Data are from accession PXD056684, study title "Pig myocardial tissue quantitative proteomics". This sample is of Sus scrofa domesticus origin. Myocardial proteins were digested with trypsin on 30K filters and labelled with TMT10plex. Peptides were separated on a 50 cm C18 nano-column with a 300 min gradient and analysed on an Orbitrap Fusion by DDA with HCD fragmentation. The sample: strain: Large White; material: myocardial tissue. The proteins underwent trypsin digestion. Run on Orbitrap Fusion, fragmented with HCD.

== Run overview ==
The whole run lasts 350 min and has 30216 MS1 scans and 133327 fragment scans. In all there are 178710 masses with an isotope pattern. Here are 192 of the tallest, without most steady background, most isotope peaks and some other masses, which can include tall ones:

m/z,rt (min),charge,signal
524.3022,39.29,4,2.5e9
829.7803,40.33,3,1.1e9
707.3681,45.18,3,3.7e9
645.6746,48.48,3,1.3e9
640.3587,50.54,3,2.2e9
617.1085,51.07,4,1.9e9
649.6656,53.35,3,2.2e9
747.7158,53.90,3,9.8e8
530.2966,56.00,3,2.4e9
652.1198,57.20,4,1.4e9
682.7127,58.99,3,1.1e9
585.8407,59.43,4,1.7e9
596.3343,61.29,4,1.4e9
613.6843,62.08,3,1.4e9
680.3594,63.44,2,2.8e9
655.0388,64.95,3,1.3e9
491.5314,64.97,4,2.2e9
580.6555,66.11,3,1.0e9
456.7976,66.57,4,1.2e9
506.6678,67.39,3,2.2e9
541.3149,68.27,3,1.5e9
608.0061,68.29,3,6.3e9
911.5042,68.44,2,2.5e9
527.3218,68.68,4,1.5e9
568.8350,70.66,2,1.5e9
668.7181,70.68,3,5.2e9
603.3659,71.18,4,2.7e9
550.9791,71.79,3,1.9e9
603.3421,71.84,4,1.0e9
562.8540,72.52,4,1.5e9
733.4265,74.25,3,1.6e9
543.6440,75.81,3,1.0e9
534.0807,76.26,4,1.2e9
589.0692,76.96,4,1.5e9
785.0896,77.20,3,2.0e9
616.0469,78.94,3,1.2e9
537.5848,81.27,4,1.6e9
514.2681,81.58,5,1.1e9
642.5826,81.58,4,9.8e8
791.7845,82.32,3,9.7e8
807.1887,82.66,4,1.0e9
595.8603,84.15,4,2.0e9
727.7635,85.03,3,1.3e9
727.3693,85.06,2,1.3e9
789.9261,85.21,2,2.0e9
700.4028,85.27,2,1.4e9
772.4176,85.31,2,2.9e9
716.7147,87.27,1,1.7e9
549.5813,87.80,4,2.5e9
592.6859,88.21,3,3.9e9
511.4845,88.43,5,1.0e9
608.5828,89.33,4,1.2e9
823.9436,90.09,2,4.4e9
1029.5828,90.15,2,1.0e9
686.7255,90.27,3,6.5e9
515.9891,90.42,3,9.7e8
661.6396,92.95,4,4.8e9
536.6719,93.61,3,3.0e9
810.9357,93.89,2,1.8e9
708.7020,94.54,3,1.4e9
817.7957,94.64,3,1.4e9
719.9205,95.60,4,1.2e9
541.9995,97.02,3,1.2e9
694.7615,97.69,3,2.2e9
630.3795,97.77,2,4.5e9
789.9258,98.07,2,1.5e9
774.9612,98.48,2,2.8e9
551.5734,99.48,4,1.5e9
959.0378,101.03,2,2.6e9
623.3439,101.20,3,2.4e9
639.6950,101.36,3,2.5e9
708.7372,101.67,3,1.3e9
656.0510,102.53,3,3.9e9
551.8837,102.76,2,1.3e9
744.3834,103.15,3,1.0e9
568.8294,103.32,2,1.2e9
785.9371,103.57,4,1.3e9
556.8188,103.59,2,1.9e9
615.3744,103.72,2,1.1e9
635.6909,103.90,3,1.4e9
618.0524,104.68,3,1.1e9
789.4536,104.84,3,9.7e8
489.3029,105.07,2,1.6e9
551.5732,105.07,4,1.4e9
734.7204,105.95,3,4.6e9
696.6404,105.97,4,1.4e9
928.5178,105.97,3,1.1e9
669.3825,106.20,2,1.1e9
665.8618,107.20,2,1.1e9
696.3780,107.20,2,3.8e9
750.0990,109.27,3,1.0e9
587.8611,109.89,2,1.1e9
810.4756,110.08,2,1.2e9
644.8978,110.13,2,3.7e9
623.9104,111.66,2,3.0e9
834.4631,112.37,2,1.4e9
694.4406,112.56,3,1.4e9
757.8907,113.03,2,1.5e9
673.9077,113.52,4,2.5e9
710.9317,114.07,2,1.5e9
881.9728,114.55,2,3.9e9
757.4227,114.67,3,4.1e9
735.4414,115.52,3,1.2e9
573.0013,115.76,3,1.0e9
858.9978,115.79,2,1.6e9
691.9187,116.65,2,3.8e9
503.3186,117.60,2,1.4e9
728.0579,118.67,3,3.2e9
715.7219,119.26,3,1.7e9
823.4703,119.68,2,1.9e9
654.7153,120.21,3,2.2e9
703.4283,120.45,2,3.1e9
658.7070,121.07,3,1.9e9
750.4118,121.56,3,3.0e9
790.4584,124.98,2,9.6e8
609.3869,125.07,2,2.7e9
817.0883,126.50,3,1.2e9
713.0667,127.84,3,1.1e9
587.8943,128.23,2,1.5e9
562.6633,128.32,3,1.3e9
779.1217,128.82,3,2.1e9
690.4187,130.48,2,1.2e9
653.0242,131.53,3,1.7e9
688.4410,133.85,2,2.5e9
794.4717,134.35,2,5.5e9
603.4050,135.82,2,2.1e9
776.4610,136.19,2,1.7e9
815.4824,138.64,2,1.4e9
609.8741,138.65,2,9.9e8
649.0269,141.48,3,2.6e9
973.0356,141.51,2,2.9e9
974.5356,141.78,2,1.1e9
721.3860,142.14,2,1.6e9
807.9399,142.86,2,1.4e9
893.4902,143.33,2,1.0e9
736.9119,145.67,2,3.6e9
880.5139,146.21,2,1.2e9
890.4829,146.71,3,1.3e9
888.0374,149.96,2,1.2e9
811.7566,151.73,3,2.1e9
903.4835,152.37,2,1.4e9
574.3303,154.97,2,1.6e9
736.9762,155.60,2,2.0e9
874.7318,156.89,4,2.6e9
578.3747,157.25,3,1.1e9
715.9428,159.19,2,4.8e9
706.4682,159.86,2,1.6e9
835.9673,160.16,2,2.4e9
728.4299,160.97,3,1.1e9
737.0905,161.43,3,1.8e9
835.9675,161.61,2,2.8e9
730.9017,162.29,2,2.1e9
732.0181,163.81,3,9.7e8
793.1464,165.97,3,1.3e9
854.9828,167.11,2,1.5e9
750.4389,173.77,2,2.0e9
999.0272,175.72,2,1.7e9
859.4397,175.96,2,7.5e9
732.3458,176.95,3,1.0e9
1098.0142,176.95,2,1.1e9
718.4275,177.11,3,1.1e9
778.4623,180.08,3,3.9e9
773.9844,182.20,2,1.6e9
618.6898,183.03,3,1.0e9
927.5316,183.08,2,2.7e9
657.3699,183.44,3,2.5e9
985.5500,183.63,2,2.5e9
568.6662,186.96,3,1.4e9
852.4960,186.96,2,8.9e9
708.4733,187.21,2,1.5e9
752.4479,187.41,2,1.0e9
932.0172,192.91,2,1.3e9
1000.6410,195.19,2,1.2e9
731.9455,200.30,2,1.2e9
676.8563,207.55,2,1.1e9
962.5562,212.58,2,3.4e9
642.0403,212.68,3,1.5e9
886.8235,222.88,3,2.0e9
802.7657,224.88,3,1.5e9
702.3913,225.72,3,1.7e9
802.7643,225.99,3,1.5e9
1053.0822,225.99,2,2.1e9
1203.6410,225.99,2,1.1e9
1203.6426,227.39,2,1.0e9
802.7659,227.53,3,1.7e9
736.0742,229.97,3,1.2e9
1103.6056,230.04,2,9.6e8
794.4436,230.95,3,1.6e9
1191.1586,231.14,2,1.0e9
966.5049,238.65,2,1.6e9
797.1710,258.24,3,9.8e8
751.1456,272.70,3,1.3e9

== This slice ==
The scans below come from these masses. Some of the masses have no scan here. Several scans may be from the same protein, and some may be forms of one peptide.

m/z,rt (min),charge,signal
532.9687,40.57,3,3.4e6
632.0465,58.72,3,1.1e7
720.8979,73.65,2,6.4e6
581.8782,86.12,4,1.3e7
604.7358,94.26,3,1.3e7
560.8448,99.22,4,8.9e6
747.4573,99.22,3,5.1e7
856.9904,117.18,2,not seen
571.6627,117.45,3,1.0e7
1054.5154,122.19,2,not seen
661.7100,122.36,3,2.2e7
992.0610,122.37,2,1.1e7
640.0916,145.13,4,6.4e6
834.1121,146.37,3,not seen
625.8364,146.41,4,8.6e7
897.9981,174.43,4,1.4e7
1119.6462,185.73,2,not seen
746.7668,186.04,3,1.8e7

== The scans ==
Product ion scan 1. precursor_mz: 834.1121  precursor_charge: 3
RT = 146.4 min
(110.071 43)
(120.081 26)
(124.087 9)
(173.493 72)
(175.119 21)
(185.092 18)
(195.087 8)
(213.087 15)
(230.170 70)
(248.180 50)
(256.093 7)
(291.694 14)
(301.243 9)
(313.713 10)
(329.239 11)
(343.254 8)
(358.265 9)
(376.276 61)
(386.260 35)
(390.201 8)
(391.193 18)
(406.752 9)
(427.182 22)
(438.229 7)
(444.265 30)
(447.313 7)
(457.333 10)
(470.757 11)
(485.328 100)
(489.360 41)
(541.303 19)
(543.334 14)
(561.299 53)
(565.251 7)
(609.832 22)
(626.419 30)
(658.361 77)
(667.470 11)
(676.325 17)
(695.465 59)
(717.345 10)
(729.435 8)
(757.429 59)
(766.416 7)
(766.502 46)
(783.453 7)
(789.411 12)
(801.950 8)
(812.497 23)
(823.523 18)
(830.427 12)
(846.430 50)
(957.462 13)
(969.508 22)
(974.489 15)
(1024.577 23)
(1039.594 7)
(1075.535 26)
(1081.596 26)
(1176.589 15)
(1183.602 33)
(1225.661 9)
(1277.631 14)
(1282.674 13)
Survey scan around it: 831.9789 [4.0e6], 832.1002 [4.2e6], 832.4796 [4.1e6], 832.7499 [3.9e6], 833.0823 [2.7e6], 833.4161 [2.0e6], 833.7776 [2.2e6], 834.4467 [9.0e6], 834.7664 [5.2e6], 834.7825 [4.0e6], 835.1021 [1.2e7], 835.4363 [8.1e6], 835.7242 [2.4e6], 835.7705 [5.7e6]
ID: [TMT6plex]-VDVDVPDVDVHGPDWHLK[TMT6plex], 0.99
Source protein: AHNAK nucleoprotein (AHNAK, A0ABB5UP96)
Labelled peaks: 658.361 (b4+) | 230.170 (intact tag) | 376.276 (y1+) | 757.429 (b5+) | 110.071 (immonium H) | 489.360 (y2+) | 1183.602 (b9+) | 626.419 (y3+) | 444.265 (b2+) | 1081.596 (y7+) | 812.497 (y4+) | 1024.577 (y6+) | 609.832 (y8++) | 969.508 (b7+) | 427.182 (int DVPD) | 541.303 (y7++) | 543.334 (b3+) | 1282.674 (b10+) | 329.239 (b1+) | 313.713 (y3++) | 406.752 (y4++) | 301.243 (a1+) | 358.265 (y1-H2O+) | 729.435 (a5+) | 766.416 (y11++)

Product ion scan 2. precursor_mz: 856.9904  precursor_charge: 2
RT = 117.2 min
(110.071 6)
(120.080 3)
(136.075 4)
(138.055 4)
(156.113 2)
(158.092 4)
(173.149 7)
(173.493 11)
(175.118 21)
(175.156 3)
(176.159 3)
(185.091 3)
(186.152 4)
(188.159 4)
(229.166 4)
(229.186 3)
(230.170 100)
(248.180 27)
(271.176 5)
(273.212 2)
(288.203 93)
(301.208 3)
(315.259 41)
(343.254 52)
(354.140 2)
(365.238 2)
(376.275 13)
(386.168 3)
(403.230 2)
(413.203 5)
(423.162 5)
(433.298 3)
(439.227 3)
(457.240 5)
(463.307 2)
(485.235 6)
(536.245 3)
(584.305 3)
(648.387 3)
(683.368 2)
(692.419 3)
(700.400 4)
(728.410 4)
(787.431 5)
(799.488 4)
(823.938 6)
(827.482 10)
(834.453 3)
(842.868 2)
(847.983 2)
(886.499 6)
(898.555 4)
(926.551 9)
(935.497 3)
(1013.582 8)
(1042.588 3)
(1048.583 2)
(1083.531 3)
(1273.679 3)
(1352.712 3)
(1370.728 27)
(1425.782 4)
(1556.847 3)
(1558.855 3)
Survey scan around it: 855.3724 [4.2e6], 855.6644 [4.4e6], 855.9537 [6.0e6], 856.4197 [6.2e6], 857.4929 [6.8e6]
ID: [TMT6plex]-LPSGSGVVSPTVDIR, 0.99
Source protein: AHNAK nucleoprotein (AHNAK, A0ABB5UP96)
Labelled peaks: 230.170 (intact tag) | 288.203 (y2+) | 343.254 (b1+) | 315.259 (a1+) | 1370.728 (y14+) | 175.118 (y1+) | 827.482 (b7+) | 926.551 (b8+) | 1013.582 (b9+) | 485.235 (int PSGSGV) | 886.499 (y8+) | 413.203 (int PTVD) | 271.176 (y2-NH3+) | 787.431 (y7+) | 898.555 (a8+) | 728.410 (b6+) | 1425.782 (b13+) | 799.488 (a7+) | 158.092 (y1-NH3+) | 700.400 (y6+) | 1042.588 (y10+) | 1273.679 (y13+) | 1352.712 (y14-H2O+) | 386.168 (int PSGSG) | 185.091 (int PS) | 847.983 (p-H2O++) | 683.368 (y6-NH3+) | 403.230 (y3+)

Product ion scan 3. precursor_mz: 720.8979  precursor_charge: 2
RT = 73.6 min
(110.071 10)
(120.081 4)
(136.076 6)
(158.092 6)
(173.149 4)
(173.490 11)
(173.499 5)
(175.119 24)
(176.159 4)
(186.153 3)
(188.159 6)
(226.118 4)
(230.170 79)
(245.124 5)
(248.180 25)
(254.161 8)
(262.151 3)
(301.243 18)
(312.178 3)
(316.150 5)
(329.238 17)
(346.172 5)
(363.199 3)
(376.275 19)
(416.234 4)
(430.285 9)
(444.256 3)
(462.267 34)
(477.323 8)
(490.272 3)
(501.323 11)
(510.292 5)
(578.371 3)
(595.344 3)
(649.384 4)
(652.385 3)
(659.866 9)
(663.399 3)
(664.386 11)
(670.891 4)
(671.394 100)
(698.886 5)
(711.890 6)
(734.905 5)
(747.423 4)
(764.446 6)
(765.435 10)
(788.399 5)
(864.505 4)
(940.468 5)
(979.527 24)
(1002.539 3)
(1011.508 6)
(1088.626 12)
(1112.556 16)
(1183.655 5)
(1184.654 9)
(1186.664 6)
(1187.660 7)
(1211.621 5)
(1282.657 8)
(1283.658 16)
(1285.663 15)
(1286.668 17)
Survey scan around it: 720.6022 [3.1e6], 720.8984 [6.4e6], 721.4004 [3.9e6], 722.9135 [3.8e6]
ID: [TMT6plex]-VTAYTVDVTSR, 0.99
Source protein: AHNAK nucleoprotein (AHNAK, A0ABB5UP96)
Labelled peaks: 230.170 (intact tag) | 462.267 (y4+) | 175.119 (y1+) | 979.527 (b7+) | 301.243 (a1+) | 329.238 (b1+) | 1112.556 (y10+) | 664.386 (b4+) | 501.323 (b3+) | 765.435 (b5+) | 430.285 (b2+) | 711.890 (p-H2O++) | 158.092 (y1-NH3+) | 136.076 (immonium Y) | 1011.508 (y9+) | 316.150 (int TVD) | 245.124 (y2-NH3+) | 346.172 (y3-NH3+) | 940.468 (y8+) | 747.423 (b5-H2O+) | 864.505 (b6+) | 363.199 (y3+) | 262.151 (y2+) | 444.256 (y4-H2O+)

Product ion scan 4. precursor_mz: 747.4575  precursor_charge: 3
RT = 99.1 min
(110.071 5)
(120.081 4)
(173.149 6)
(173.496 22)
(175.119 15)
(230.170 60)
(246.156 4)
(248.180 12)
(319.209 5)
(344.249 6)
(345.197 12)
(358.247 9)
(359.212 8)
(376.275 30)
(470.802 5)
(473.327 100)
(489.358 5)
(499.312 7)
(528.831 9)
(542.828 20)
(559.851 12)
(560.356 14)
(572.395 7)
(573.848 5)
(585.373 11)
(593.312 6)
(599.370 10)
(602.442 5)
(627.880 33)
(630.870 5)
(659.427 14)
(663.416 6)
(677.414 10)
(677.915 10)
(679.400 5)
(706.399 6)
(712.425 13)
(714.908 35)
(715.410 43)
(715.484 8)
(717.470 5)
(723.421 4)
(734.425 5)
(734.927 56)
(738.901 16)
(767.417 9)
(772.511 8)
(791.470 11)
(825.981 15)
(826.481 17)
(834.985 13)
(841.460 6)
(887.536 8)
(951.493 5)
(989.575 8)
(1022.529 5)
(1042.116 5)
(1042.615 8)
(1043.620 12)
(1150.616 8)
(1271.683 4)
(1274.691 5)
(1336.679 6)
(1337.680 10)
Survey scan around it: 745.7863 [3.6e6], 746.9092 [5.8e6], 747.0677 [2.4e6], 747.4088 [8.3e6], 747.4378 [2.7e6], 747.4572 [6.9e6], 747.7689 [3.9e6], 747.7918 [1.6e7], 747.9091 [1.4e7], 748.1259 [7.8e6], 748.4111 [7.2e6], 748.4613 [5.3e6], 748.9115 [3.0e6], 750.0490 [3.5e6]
ID: [TMT6plex]-GAK[TMT6plex]PQGSLGVDISVPK[TMT6plex], 0.99
Source protein: AHNAK nucleoprotein (AHNAK, A0ABB5UP96)
Labelled peaks: 473.327 (y2+) | 230.170 (intact tag) | 734.927 (b11++) | 715.410 (y12++ isotope) | 714.908 (y12++) | 627.880 (b9++) | 376.275 (y1+) | 542.828 (b7++) | 826.481 (b13-H2O++ isotope) | 825.981 (b13-H2O++) | 659.427 (y4+) | 834.985 (b13++) | 1043.620 (y8+) | 791.470 (b12++) | 677.915 (b10++ isotope) | 599.370 (b8++) | 677.414 (b10++) | 358.247 (b3++) | 887.536 (y6+) | 715.484 (b3+) | 772.511 (y5+) | 499.312 (b6++) | 572.395 (y3+) | 706.399 (y12-NH3++) | 470.802 (b5++)

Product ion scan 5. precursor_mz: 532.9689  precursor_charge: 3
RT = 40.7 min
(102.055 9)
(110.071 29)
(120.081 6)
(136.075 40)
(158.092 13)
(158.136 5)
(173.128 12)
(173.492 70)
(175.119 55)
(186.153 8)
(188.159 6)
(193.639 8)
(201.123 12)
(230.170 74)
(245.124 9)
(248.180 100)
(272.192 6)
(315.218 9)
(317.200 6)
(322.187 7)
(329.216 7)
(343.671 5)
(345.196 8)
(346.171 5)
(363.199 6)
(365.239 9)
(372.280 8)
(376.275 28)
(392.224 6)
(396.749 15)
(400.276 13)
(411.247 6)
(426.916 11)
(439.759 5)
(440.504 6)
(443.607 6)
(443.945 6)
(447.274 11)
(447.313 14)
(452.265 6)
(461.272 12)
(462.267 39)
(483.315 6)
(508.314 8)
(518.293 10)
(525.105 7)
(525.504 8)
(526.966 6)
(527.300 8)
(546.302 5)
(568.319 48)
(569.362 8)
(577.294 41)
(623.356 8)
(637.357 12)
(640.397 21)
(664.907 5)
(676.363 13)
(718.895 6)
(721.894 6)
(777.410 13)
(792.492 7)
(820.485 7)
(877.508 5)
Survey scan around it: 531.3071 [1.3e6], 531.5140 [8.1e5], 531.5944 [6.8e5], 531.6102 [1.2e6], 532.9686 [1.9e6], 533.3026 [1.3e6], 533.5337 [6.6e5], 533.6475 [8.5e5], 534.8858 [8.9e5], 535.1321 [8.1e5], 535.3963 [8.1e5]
Relative to scan 3, this peptide measures about 156.10 Da heavier. Shared peaks include scan 3's y1+, y3+ and y4+. Shifted by that mass: that scan's b4+ to 820.485 (b5+ here).
ID: [TMT6plex]-RVTAYTVDVTSR, 0.99
Source protein: AHNAK nucleoprotein (AHNAK, A0ABB5UP96)
Labelled peaks: 230.170 (intact tag) | 175.119 (y1+) | 568.319 (b8++) | 577.294 (y5+) | 136.075 (immonium Y) | 462.267 (y4+) | 640.397 (b4-NH3+) | 158.092 (y1-NH3+) | 777.410 (y7+) | 676.363 (y6+) | 461.272 (b6++) | 245.124 (y2-NH3+) | 569.362 (b3-NH3+) | 193.639 (b1++) | 527.300 (p-H2O+++ isotope) | 820.485 (b5+) | 329.216 (b4++) | 792.492 (a5+) | 452.265 (b6-H2O++) | 363.199 (y3+) | 526.966 (p-H2O+++) | 346.171 (y3-NH3+)

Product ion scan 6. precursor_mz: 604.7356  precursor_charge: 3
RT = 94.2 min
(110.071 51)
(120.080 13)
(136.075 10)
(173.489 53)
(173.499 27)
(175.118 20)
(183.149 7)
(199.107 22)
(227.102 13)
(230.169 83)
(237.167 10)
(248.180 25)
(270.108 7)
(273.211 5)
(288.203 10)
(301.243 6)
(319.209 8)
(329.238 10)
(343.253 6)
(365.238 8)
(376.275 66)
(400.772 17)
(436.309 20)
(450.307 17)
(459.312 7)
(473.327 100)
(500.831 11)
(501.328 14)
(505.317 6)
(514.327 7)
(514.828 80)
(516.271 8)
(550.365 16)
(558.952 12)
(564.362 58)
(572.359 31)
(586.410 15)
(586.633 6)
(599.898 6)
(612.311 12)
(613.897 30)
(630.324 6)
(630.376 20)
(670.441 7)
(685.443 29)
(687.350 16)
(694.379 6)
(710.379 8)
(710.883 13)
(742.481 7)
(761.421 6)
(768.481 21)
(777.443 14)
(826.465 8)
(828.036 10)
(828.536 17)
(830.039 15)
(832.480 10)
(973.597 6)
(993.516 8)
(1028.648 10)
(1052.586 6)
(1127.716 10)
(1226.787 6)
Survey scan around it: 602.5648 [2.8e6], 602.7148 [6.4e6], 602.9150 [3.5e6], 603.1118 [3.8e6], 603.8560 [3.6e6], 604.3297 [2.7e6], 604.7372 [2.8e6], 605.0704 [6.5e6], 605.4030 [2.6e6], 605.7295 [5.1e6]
ID: [TMT6plex]-VK[TMT6plex]GGVEVVLPK[TMT6plex], 0.99
Source protein: AHNAK nucleoprotein (AHNAK, A0ABB5UP96)
Labelled peaks: 473.327 (y2+) | 230.169 (intact tag) | 514.828 (b6++) | 376.275 (y1+) | 564.362 (b7++) | 613.897 (b8++) | 450.307 (b5++) | 400.772 (b4++) | 586.410 (y3+) | 329.238 (b1+) | 1028.648 (b6+) | 237.167 (y2++) | 1127.716 (b7+) | 670.441 (b9++) | 742.481 (y10++) | 1226.787 (b8+) | 301.243 (a1+)

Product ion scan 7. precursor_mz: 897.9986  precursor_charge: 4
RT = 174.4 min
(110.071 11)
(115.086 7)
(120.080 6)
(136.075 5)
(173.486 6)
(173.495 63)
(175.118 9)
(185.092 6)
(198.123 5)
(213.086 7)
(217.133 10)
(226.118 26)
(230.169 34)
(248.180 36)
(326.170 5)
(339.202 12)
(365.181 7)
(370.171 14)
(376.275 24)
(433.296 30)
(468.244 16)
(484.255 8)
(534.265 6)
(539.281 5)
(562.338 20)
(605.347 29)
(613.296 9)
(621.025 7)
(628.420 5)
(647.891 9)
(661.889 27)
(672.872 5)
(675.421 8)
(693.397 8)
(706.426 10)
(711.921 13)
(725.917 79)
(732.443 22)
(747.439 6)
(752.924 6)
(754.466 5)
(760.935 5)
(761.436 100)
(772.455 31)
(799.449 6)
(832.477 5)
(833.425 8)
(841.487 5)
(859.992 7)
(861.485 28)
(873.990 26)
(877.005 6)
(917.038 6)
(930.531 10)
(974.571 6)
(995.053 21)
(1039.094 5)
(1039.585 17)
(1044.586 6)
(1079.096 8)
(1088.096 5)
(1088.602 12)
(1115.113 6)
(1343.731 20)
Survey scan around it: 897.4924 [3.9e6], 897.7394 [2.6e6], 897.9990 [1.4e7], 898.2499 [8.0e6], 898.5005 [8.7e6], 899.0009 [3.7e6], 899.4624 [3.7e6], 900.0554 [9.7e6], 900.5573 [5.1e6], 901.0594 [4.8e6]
ID: [TMT6plex]-GGRPGLTIGGNIQAPQLEVSAPSANIEGLEGK[TMT6plex], 0.99
Source protein: a variant or close relative of AHNAK nucleoprotein (AHNAK, A0ABB5UP96)
Labelled peaks: 761.436 (b14++) | 725.917 (b13++) | 230.169 (intact tag) | 433.296 (y2+) | 605.347 (b11++) | 861.485 (y6+) | 661.889 (b12++) | 226.118 (int PQ) | 873.990 (b16++) | 376.275 (y1+) | 732.443 (y5+) | 995.053 (b18++) | 1343.731 (y11+) | 562.338 (y3+) | 468.244 (int PQLE) | 370.171 (int PSAN) | 339.202 (int PQL) | 1088.602 (y8+) | 930.531 (b17++) | 1079.096 (b20-H2O++) | 675.421 (y4+) | 752.924 (b14-NH3++) | 974.571 (y7+) | 1044.586 (b19++) | 1115.113 (b21-NH3++) | 185.092 (int PS) | 1088.096 (b20++) | 198.123 (int PQ-CO)

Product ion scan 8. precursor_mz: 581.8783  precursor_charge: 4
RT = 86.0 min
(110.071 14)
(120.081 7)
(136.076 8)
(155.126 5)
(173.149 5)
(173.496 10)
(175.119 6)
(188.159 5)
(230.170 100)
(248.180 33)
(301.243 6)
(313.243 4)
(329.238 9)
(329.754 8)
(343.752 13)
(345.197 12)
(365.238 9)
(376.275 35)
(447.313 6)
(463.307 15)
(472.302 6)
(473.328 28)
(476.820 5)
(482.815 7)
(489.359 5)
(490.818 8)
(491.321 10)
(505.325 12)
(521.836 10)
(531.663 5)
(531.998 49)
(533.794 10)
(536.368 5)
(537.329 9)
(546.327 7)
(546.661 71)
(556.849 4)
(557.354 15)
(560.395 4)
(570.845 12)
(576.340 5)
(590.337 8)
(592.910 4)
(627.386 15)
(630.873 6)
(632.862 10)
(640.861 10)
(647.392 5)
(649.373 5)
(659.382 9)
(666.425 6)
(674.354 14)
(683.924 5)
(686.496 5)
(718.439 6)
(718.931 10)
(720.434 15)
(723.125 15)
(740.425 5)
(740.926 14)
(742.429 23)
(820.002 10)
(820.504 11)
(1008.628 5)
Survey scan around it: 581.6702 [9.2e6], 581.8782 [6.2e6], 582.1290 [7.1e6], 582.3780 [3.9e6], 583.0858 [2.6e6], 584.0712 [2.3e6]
ID: [TMT6plex]-VK[TMT6plex]PPEMIIQK[TMT6plex]PK[TMT6plex], 0.99
Source protein: AHNAK nucleoprotein (AHNAK, A0ABB5UP96)
Labelled peaks: 230.170 (intact tag) | 376.275 (y1+) | 473.328 (y2+) | 627.386 (b7++) | 343.752 (b2++) | 505.325 (b5++) | 570.845 (b6++) | 820.504 (y10++ isotope) | 820.002 (y10++) | 329.238 (b1+) | 301.243 (a1+) | 686.496 (b2+) | 536.368 (y5++) | 683.924 (b8++) | 592.910 (y6++)

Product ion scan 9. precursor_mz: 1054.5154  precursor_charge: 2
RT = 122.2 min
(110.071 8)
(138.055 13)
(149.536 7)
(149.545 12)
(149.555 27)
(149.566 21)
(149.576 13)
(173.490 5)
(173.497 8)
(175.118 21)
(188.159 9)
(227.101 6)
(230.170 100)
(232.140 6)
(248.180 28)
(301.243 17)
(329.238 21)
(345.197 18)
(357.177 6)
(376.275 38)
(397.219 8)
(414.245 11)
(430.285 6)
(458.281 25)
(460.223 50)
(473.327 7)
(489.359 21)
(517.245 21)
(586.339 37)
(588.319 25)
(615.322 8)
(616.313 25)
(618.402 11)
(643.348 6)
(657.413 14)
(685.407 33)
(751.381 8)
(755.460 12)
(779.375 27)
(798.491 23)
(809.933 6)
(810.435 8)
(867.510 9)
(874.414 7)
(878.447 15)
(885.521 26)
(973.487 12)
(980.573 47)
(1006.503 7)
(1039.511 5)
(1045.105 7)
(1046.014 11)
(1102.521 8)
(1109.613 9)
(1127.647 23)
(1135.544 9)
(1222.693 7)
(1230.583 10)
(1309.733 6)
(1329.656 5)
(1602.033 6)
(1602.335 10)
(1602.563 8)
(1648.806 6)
ID: [TMT6plex]-DDGVYVQEVMQNSPAAR, 0.99
Source protein: AHNAK nucleoprotein (AHNAK, A0ABB5UP96)
Labelled peaks: 230.170 (intact tag) | 460.223 (b2+) | 779.375 (b5+) | 588.319 (a4+) | 616.313 (b4+) | 517.245 (b3+) | 175.118 (y1+) | 345.197 (b1+) | 878.447 (b6+) | 973.487 (y9+) | 414.245 (y4+) | 1230.583 (y11+) | 1135.544 (b8+) | 1102.521 (y10+) | 615.322 (y6+) | 397.219 (y4-NH3+) | 751.381 (a5+) | 874.414 (y8+) | 1006.503 (b7+) | 1648.806 (y15+) | 357.177 (int VQE) | 1329.656 (y12+)
Further peaks fit a co-eluting peptide: [TMT6plex]-VEQVLSLEPQHELK[TMT6plex] (2+), giving 376.275 (y1+) | 458.281 (b2+) | 489.359 (y2+) | 586.339 (b3+) | 618.402 (y3+) | 685.407 (b4+) | 755.460 (y4+) | 798.491 (b5+) | 885.521 (b6+) | 980.573 (y6+) | 1109.613 (y7+) | 1127.647 (b8+) | 1222.693 (y8+) | 1309.733 (y9+)

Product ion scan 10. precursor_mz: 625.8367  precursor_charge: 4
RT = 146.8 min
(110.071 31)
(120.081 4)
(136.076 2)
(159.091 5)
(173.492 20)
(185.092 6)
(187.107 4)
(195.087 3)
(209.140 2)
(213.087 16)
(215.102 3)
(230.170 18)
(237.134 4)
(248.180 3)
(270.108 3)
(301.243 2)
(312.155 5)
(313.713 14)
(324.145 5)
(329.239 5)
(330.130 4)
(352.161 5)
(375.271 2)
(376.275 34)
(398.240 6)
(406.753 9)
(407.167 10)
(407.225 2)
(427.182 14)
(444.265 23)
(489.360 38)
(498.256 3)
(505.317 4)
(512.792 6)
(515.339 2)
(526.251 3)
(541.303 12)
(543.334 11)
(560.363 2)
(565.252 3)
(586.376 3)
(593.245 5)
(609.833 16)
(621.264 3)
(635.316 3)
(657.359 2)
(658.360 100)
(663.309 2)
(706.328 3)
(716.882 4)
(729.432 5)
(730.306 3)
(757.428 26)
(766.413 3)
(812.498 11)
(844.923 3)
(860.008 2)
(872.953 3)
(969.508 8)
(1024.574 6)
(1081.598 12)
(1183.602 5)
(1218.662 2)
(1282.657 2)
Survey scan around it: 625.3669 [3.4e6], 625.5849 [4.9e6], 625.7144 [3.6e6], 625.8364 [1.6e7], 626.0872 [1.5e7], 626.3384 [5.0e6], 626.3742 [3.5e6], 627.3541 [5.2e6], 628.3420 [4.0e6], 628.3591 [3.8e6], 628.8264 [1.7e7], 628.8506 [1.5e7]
The same neutral mass as scan 1, at another charge and at about the same time. Recurring here: scan 1's y3++, y4+, y4++, y6+, y7+, y7++, y8++ and y11++.
ID: [TMT6plex]-VDVDVPDVDVHGPDWHLK[TMT6plex], 0.99
Source protein: AHNAK nucleoprotein (AHNAK, A0ABB5UP96)
Labelled peaks: 658.360 (b4+) | 489.360 (y2+) | 376.275 (y1+) | 110.071 (immonium H) | 757.428 (b5+) | 444.265 (b2+) | 230.170 (intact tag) | 609.833 (y8++) | 213.087 (int PD) | 313.713 (y3++) | 427.182 (int DVPD) | 541.303 (y7++) | 1081.598 (y7+) | 543.334 (b3+) | 812.498 (y4+) | 407.167 (int HGPD) | 406.753 (y4++) | 969.508 (b7+) | 1024.574 (y6+) | 398.240 (y4-NH3++) | 185.092 (int PD-CO) | 512.792 (y6++) | 1183.602 (b9+) | 324.145 (int WH) | 159.091 (immonium W) | 352.161 (int DVH) | 312.155 (int DVP) | 729.432 (a5+) | 329.239 (b1+) | 716.882 (y10++) | 187.107 (int DV-CO) | 237.134 (int VH) | 330.130 (int DVD) | 215.102 (int DV) | 195.087 (int HG) | 270.108 (int GPD) | 766.413 (y11++) | 526.251 (int PDVDV) | 844.923 (b14++) | 663.309 (int PDVDVH) | 209.140 (int VH-CO) | 515.339 (a3+) | 301.243 (a1+) | 1218.662 (y8+)

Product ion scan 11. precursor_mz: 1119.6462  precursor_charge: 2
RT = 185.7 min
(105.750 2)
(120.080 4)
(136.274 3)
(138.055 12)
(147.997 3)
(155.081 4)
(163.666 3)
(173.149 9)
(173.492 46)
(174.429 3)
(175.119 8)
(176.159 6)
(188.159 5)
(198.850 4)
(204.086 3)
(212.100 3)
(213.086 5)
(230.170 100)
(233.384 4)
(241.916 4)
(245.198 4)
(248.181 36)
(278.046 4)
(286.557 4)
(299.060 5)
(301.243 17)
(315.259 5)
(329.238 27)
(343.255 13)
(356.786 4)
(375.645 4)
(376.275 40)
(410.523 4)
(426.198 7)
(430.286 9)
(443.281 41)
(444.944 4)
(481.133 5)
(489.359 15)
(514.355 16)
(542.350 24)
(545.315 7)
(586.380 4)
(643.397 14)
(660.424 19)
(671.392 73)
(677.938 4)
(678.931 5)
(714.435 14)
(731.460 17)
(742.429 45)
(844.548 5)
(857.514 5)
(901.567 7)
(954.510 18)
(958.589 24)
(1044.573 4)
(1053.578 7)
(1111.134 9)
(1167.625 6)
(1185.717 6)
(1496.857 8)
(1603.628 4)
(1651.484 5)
ID: [TMT6plex]-VNVEAPDVNIGGLAGNLK[TMT6plex], 0.99
Source protein: AHNAK nucleoprotein (AHNAK, A0ABB5UP96)
Labelled peaks: 230.170 (intact tag) | 671.392 (b4+) | 742.429 (b5+) | 443.281 (b2+) | 376.275 (y1+) | 329.238 (b1+) | 542.350 (b3+) | 958.589 (y8+) | 660.424 (y4+) | 954.510 (b7+) | 301.243 (a1+) | 731.460 (y5+) | 514.355 (a3+) | 489.359 (y2+) | 643.397 (y4-NH3+) | 714.435 (y5-NH3+) | 1111.134 (p-NH3++) | 1496.857 (y13+) | 1053.578 (b8+) | 426.198 (int PDVN) | 901.567 (y7+) | 1185.717 (y10+) | 1167.625 (b9+) | 213.086 (int PD) | 844.548 (y6+) | 586.380 (y3-NH3+)

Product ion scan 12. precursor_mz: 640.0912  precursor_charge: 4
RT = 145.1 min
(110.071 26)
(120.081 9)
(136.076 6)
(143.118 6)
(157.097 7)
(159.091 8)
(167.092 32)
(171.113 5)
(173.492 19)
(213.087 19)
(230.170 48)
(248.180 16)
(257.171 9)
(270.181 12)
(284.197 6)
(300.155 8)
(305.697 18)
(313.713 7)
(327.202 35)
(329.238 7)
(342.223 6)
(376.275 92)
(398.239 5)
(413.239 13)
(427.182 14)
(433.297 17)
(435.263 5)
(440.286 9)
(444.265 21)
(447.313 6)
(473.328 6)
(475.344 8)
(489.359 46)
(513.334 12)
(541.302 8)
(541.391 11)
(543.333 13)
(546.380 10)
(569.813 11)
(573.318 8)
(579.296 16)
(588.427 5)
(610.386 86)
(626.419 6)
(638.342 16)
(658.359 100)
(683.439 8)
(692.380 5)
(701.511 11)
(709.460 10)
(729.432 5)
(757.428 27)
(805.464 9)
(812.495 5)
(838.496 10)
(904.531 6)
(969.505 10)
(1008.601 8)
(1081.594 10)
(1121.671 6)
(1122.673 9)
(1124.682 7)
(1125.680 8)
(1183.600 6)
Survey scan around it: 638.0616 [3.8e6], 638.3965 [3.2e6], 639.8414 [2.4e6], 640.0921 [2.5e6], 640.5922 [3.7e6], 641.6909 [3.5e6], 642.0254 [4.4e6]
Compared with scan 10, this peptide measures about 57.02 Da heavier. Recurring here: that scan's b2+, b3+, b4+, b5+, b7+, b9+, y1+ and y2+. Moved by the same mass, divided by the ion's charge: scan 10's y3++ to 342.223, y4++ to 435.263, y6+ to 1081.594, y6++ to 541.302, y7++ to 569.813.
ID: [TMT6plex]-VDVDVPDVDVHGPDWH[Carbamidomethyl]LK[TMT6plex], 0.65; else [TMT6plex]-VDVDVPDVDVH[Carbamidomethyl]GPDWHLK[TMT6plex], 0.05
Source protein: AHNAK nucleoprotein (AHNAK, A0ABB5UP96), if the peptide is right
Labelled peaks (best match): 658.359 (b4+) | 376.275 (y1+) | 230.170 (intact tag) | 489.359 (y2+) | 757.428 (b5+) | 110.071 (immonium H) | 444.265 (b2+) | 213.087 (int PD) | 638.342 (y8++) | 427.182 (int DVPD) | 543.333 (b3+) | 569.813 (y7++) | 1081.594 (y6+) | 969.505 (b7+) | 159.091 (immonium W) | 683.439 (y3+) | 541.302 (y6++) | 329.238 (b1+) | 342.223 (y3++) | 1183.600 (b9+) | 435.263 (y4++) | 729.432 (a5+)

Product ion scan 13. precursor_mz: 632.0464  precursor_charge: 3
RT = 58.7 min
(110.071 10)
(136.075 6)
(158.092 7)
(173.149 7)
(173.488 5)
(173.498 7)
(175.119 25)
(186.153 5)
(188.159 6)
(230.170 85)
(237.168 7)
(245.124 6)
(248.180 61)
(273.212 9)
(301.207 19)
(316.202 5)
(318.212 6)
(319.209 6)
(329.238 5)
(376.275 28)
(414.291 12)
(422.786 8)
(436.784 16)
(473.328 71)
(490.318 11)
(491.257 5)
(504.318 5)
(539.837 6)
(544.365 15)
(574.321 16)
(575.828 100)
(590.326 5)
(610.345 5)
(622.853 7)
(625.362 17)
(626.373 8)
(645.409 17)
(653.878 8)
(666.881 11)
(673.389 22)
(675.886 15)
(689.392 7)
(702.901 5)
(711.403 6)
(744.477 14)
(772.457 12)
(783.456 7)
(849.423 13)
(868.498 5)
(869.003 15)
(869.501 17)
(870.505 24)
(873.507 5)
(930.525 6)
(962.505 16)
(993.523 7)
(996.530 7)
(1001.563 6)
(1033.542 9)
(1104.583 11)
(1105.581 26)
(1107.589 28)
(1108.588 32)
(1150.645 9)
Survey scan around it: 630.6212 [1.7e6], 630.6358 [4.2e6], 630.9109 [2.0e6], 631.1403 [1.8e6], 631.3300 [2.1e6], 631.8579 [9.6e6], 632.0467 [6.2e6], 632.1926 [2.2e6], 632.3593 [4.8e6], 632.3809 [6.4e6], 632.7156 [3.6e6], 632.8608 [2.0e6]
ID: [TMT6plex]-VK[TMT6plex]GEYDVTAPK[TMT6plex], 0.99
Source protein: AHNAK nucleoprotein (AHNAK, A0ABB5UP96)
Labelled peaks: 575.828 (b6++) | 230.170 (intact tag) | 473.328 (y2+) | 376.275 (y1+) | 645.409 (y4+) | 625.362 (b7++) | 436.784 (b4++) | 544.365 (y3+) | 675.886 (b8++) | 744.477 (y5+) | 666.881 (b8-H2O++) | 1150.645 (b6+) | 626.373 (p-NH3+++) | 237.168 (y2++) | 783.456 (y10++) | 711.403 (b9++) | 136.075 (immonium Y) | 329.238 (b1+)

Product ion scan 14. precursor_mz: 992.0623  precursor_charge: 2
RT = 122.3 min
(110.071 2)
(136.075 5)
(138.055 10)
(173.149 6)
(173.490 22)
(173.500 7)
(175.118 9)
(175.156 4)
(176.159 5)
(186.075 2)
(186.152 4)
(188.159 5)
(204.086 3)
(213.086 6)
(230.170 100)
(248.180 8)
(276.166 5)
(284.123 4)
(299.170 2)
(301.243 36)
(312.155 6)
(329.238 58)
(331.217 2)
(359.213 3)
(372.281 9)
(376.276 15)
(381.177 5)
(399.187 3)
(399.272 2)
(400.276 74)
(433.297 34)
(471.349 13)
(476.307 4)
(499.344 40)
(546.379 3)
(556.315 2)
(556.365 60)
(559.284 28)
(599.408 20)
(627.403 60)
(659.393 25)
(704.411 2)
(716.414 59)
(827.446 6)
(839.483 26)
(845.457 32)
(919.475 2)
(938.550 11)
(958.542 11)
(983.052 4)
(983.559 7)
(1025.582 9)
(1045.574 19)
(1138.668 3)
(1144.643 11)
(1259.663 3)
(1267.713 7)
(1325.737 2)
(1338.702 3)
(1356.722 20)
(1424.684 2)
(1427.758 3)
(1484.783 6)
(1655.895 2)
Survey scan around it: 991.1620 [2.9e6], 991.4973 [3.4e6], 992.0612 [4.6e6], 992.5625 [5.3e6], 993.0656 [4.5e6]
ID: [TMT6plex]-VAVGAPDVSIEGPEGK[TMT6plex], 0.99
Source protein: AHNAK nucleoprotein (AHNAK, A0ABB5UP96)
Labelled peaks: 230.170 (intact tag) | 400.276 (b2+) | 556.365 (b4+) | 627.403 (b5+) | 716.414 (y5+) | 329.238 (b1+) | 499.344 (b3+) | 301.243 (a1+) | 433.297 (y2+) | 845.457 (y6+) | 839.483 (b7+) | 659.393 (y4+) | 1356.722 (y11+) | 599.408 (a5+) | 1045.574 (y8+) | 376.276 (y1+) | 471.349 (a3+) | 1144.643 (y9+) | 958.542 (y7+) | 938.550 (b8+) | 372.281 (a2+) | 1025.582 (b9+) | 1267.713 (b11+) | 983.559 (p-H2O++ isotope) | 213.086 (int PD) | 312.155 (int PDV) | 827.446 (y6-H2O+) | 1484.783 (y13+) | 983.052 (p-H2O++) | 284.123 (int APD) | 1138.668 (b10+) | 1338.702 (y11-H2O+) | 399.187 (int PDVS) | 1259.663 (y10+) | 1427.758 (y12+) | 299.170 (int AVGA)

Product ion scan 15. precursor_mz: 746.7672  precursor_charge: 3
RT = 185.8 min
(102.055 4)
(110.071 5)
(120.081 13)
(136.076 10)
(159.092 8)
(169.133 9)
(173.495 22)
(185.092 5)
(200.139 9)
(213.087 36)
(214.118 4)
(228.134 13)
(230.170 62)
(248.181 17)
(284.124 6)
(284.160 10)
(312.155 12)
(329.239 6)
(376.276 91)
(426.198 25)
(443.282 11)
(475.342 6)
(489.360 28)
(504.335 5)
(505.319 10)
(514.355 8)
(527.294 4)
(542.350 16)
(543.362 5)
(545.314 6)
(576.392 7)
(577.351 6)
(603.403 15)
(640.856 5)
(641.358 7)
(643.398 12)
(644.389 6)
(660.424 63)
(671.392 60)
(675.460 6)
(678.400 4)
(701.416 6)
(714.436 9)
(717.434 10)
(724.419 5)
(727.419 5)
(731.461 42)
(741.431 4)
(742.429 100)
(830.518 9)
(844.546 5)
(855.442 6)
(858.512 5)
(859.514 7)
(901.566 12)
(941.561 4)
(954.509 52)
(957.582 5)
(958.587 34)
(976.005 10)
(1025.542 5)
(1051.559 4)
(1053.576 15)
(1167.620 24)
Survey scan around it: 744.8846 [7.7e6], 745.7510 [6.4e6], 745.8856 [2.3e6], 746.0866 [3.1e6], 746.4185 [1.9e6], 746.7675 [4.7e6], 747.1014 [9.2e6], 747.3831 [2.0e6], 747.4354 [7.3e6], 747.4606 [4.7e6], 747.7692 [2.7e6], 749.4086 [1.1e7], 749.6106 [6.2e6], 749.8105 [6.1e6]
Same neutral mass as scan 11, in a different charge state and at about the same time. Recurring here: that scan's b9+, y1+, y2+, y4+, y5+, y6+, y7+ and y8+.
ID: [TMT6plex]-VNVEAPDVNIGGLAGNLK[TMT6plex], 0.99
Source protein: AHNAK nucleoprotein (AHNAK, A0ABB5UP96)
Labelled peaks: 742.429 (b5+) | 376.276 (y1+) | 660.424 (y4+) | 230.170 (intact tag) | 671.392 (b4+) | 954.509 (b7+) | 731.461 (y5+) | 213.087 (int PD) | 958.587 (y8+) | 489.360 (y2+) | 426.198 (int PDVN) | 1167.620 (b9+) | 542.350 (b3+) | 603.403 (y3+) | 1053.576 (b8+) | 228.134 (int NI) | 312.155 (int PDV) | 643.398 (y4-NH3+) | 901.566 (y7+) | 443.282 (b2+) | 714.436 (y5-NH3+) | 200.139 (int NI-CO) | 514.355 (a3+) | 329.239 (b1+) | 284.124 (int APD) | 724.419 (b5-H2O+) | 185.092 (int PD-CO) | 844.546 (y6+) | 214.118 (int NV) | 102.055 (immonium E) | 941.561 (y8-NH3+)

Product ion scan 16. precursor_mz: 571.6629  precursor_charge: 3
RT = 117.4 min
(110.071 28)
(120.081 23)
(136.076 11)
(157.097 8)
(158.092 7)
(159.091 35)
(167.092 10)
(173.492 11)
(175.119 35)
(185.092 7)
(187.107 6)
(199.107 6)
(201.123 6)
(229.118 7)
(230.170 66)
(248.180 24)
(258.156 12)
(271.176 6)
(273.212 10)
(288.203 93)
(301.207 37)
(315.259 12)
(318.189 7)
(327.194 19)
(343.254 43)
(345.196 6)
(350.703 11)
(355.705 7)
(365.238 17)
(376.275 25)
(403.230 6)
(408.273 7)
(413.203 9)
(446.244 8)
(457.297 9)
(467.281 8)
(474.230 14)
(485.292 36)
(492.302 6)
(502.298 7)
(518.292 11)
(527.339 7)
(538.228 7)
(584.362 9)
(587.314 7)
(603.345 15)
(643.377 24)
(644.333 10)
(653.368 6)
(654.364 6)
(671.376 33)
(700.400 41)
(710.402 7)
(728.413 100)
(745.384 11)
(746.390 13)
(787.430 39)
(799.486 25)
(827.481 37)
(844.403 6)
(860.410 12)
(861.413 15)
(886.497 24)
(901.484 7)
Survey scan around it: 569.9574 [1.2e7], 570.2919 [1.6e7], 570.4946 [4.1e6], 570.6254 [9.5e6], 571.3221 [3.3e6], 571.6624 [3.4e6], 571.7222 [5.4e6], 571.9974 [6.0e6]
The same neutral mass as scan 2, in a different charge state and at about the same time. The peaks in common include that scan's b6+, b7+, y1+, y2+, y3+, y6+, y7+ and y8+.
ID: [TMT6plex]-LPSGSGVVSPTVDIR, 0.99
Source protein: AHNAK nucleoprotein (AHNAK, A0ABB5UP96)
Labelled peaks: 728.413 (b6+) | 288.203 (y2+) | 230.170 (intact tag) | 343.254 (b1+) | 700.400 (y6+) | 787.430 (y7+) | 827.481 (b7+) | 175.119 (y1+) | 799.486 (a7+) | 886.497 (y8+) | 603.345 (y5+) | 315.259 (a1+) | 350.703 (y6++) | 584.362 (b4+) | 413.203 (int PTVD) | 157.097 (int GV) | 527.339 (b3+) | 158.092 (y1-NH3+) | 502.298 (y4+) | 185.092 (int PS) | 710.402 (b6-H2O+) | 229.118 (int DI) | 199.107 (int PT) | 201.123 (int TV) | 187.107 (int VS) | 271.176 (y2-NH3+) | 403.230 (y3+)

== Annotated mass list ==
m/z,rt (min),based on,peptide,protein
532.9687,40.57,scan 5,[TMT6plex]-RVTAYTVDVTSR,AHNAK
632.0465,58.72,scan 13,[TMT6plex]-VK[TMT6plex]GEYDVTAPK[TMT6plex],AHNAK
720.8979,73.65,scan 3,[TMT6plex]-VTAYTVDVTSR,AHNAK
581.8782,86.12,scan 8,[TMT6plex]-VK[TMT6plex]PPEMIIQK[TMT6plex]PK[TMT6plex],AHNAK
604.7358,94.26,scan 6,[TMT6plex]-VK[TMT6plex]GGVEVVLPK[TMT6plex],AHNAK
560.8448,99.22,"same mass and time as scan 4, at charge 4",[TMT6plex]-GAK[TMT6plex]PQGSLGVDISVPK[TMT6plex],AHNAK
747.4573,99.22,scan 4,[TMT6plex]-GAK[TMT6plex]PQGSLGVDISVPK[TMT6plex],AHNAK
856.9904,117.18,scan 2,[TMT6plex]-LPSGSGVVSPTVDIR,AHNAK
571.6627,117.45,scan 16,[TMT6plex]-LPSGSGVVSPTVDIR,AHNAK
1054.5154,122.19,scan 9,[TMT6plex]-DDGVYVQEVMQNSPAAR,AHNAK
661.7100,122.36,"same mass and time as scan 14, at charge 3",[TMT6plex]-VAVGAPDVSIEGPEGK[TMT6plex],AHNAK
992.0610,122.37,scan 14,[TMT6plex]-VAVGAPDVSIEGPEGK[TMT6plex],AHNAK
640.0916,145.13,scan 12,[TMT6plex]-VDVDVPDVDVHGPDWH[Carbamidomethyl]LK[TMT6plex] (uncertain),"AHNAK, if the peptide is right"
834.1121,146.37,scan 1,[TMT6plex]-VDVDVPDVDVHGPDWHLK[TMT6plex],AHNAK
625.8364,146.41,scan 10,[TMT6plex]-VDVDVPDVDVHGPDWHLK[TMT6plex],AHNAK
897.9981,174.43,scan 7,[TMT6plex]-GGRPGLTIGGNIQAPQLEVSAPSANIEGLEGK[TMT6plex],a variant or close relative of AHNAK
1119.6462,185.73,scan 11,[TMT6plex]-VNVEAPDVNIGGLAGNLK[TMT6plex],AHNAK
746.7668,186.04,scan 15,[TMT6plex]-VNVEAPDVNIGGLAGNLK[TMT6plex],AHNAK

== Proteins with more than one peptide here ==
- Scans 1, 2, 3, 4, 5, 6, 7, 8, 9, 10, 11, 13, 14, 15 and 16: 12 peptides of AHNAK nucleoprotein (AHNAK, A0ABB5UP96) or of its close relatives. Scan 12 may belong here too.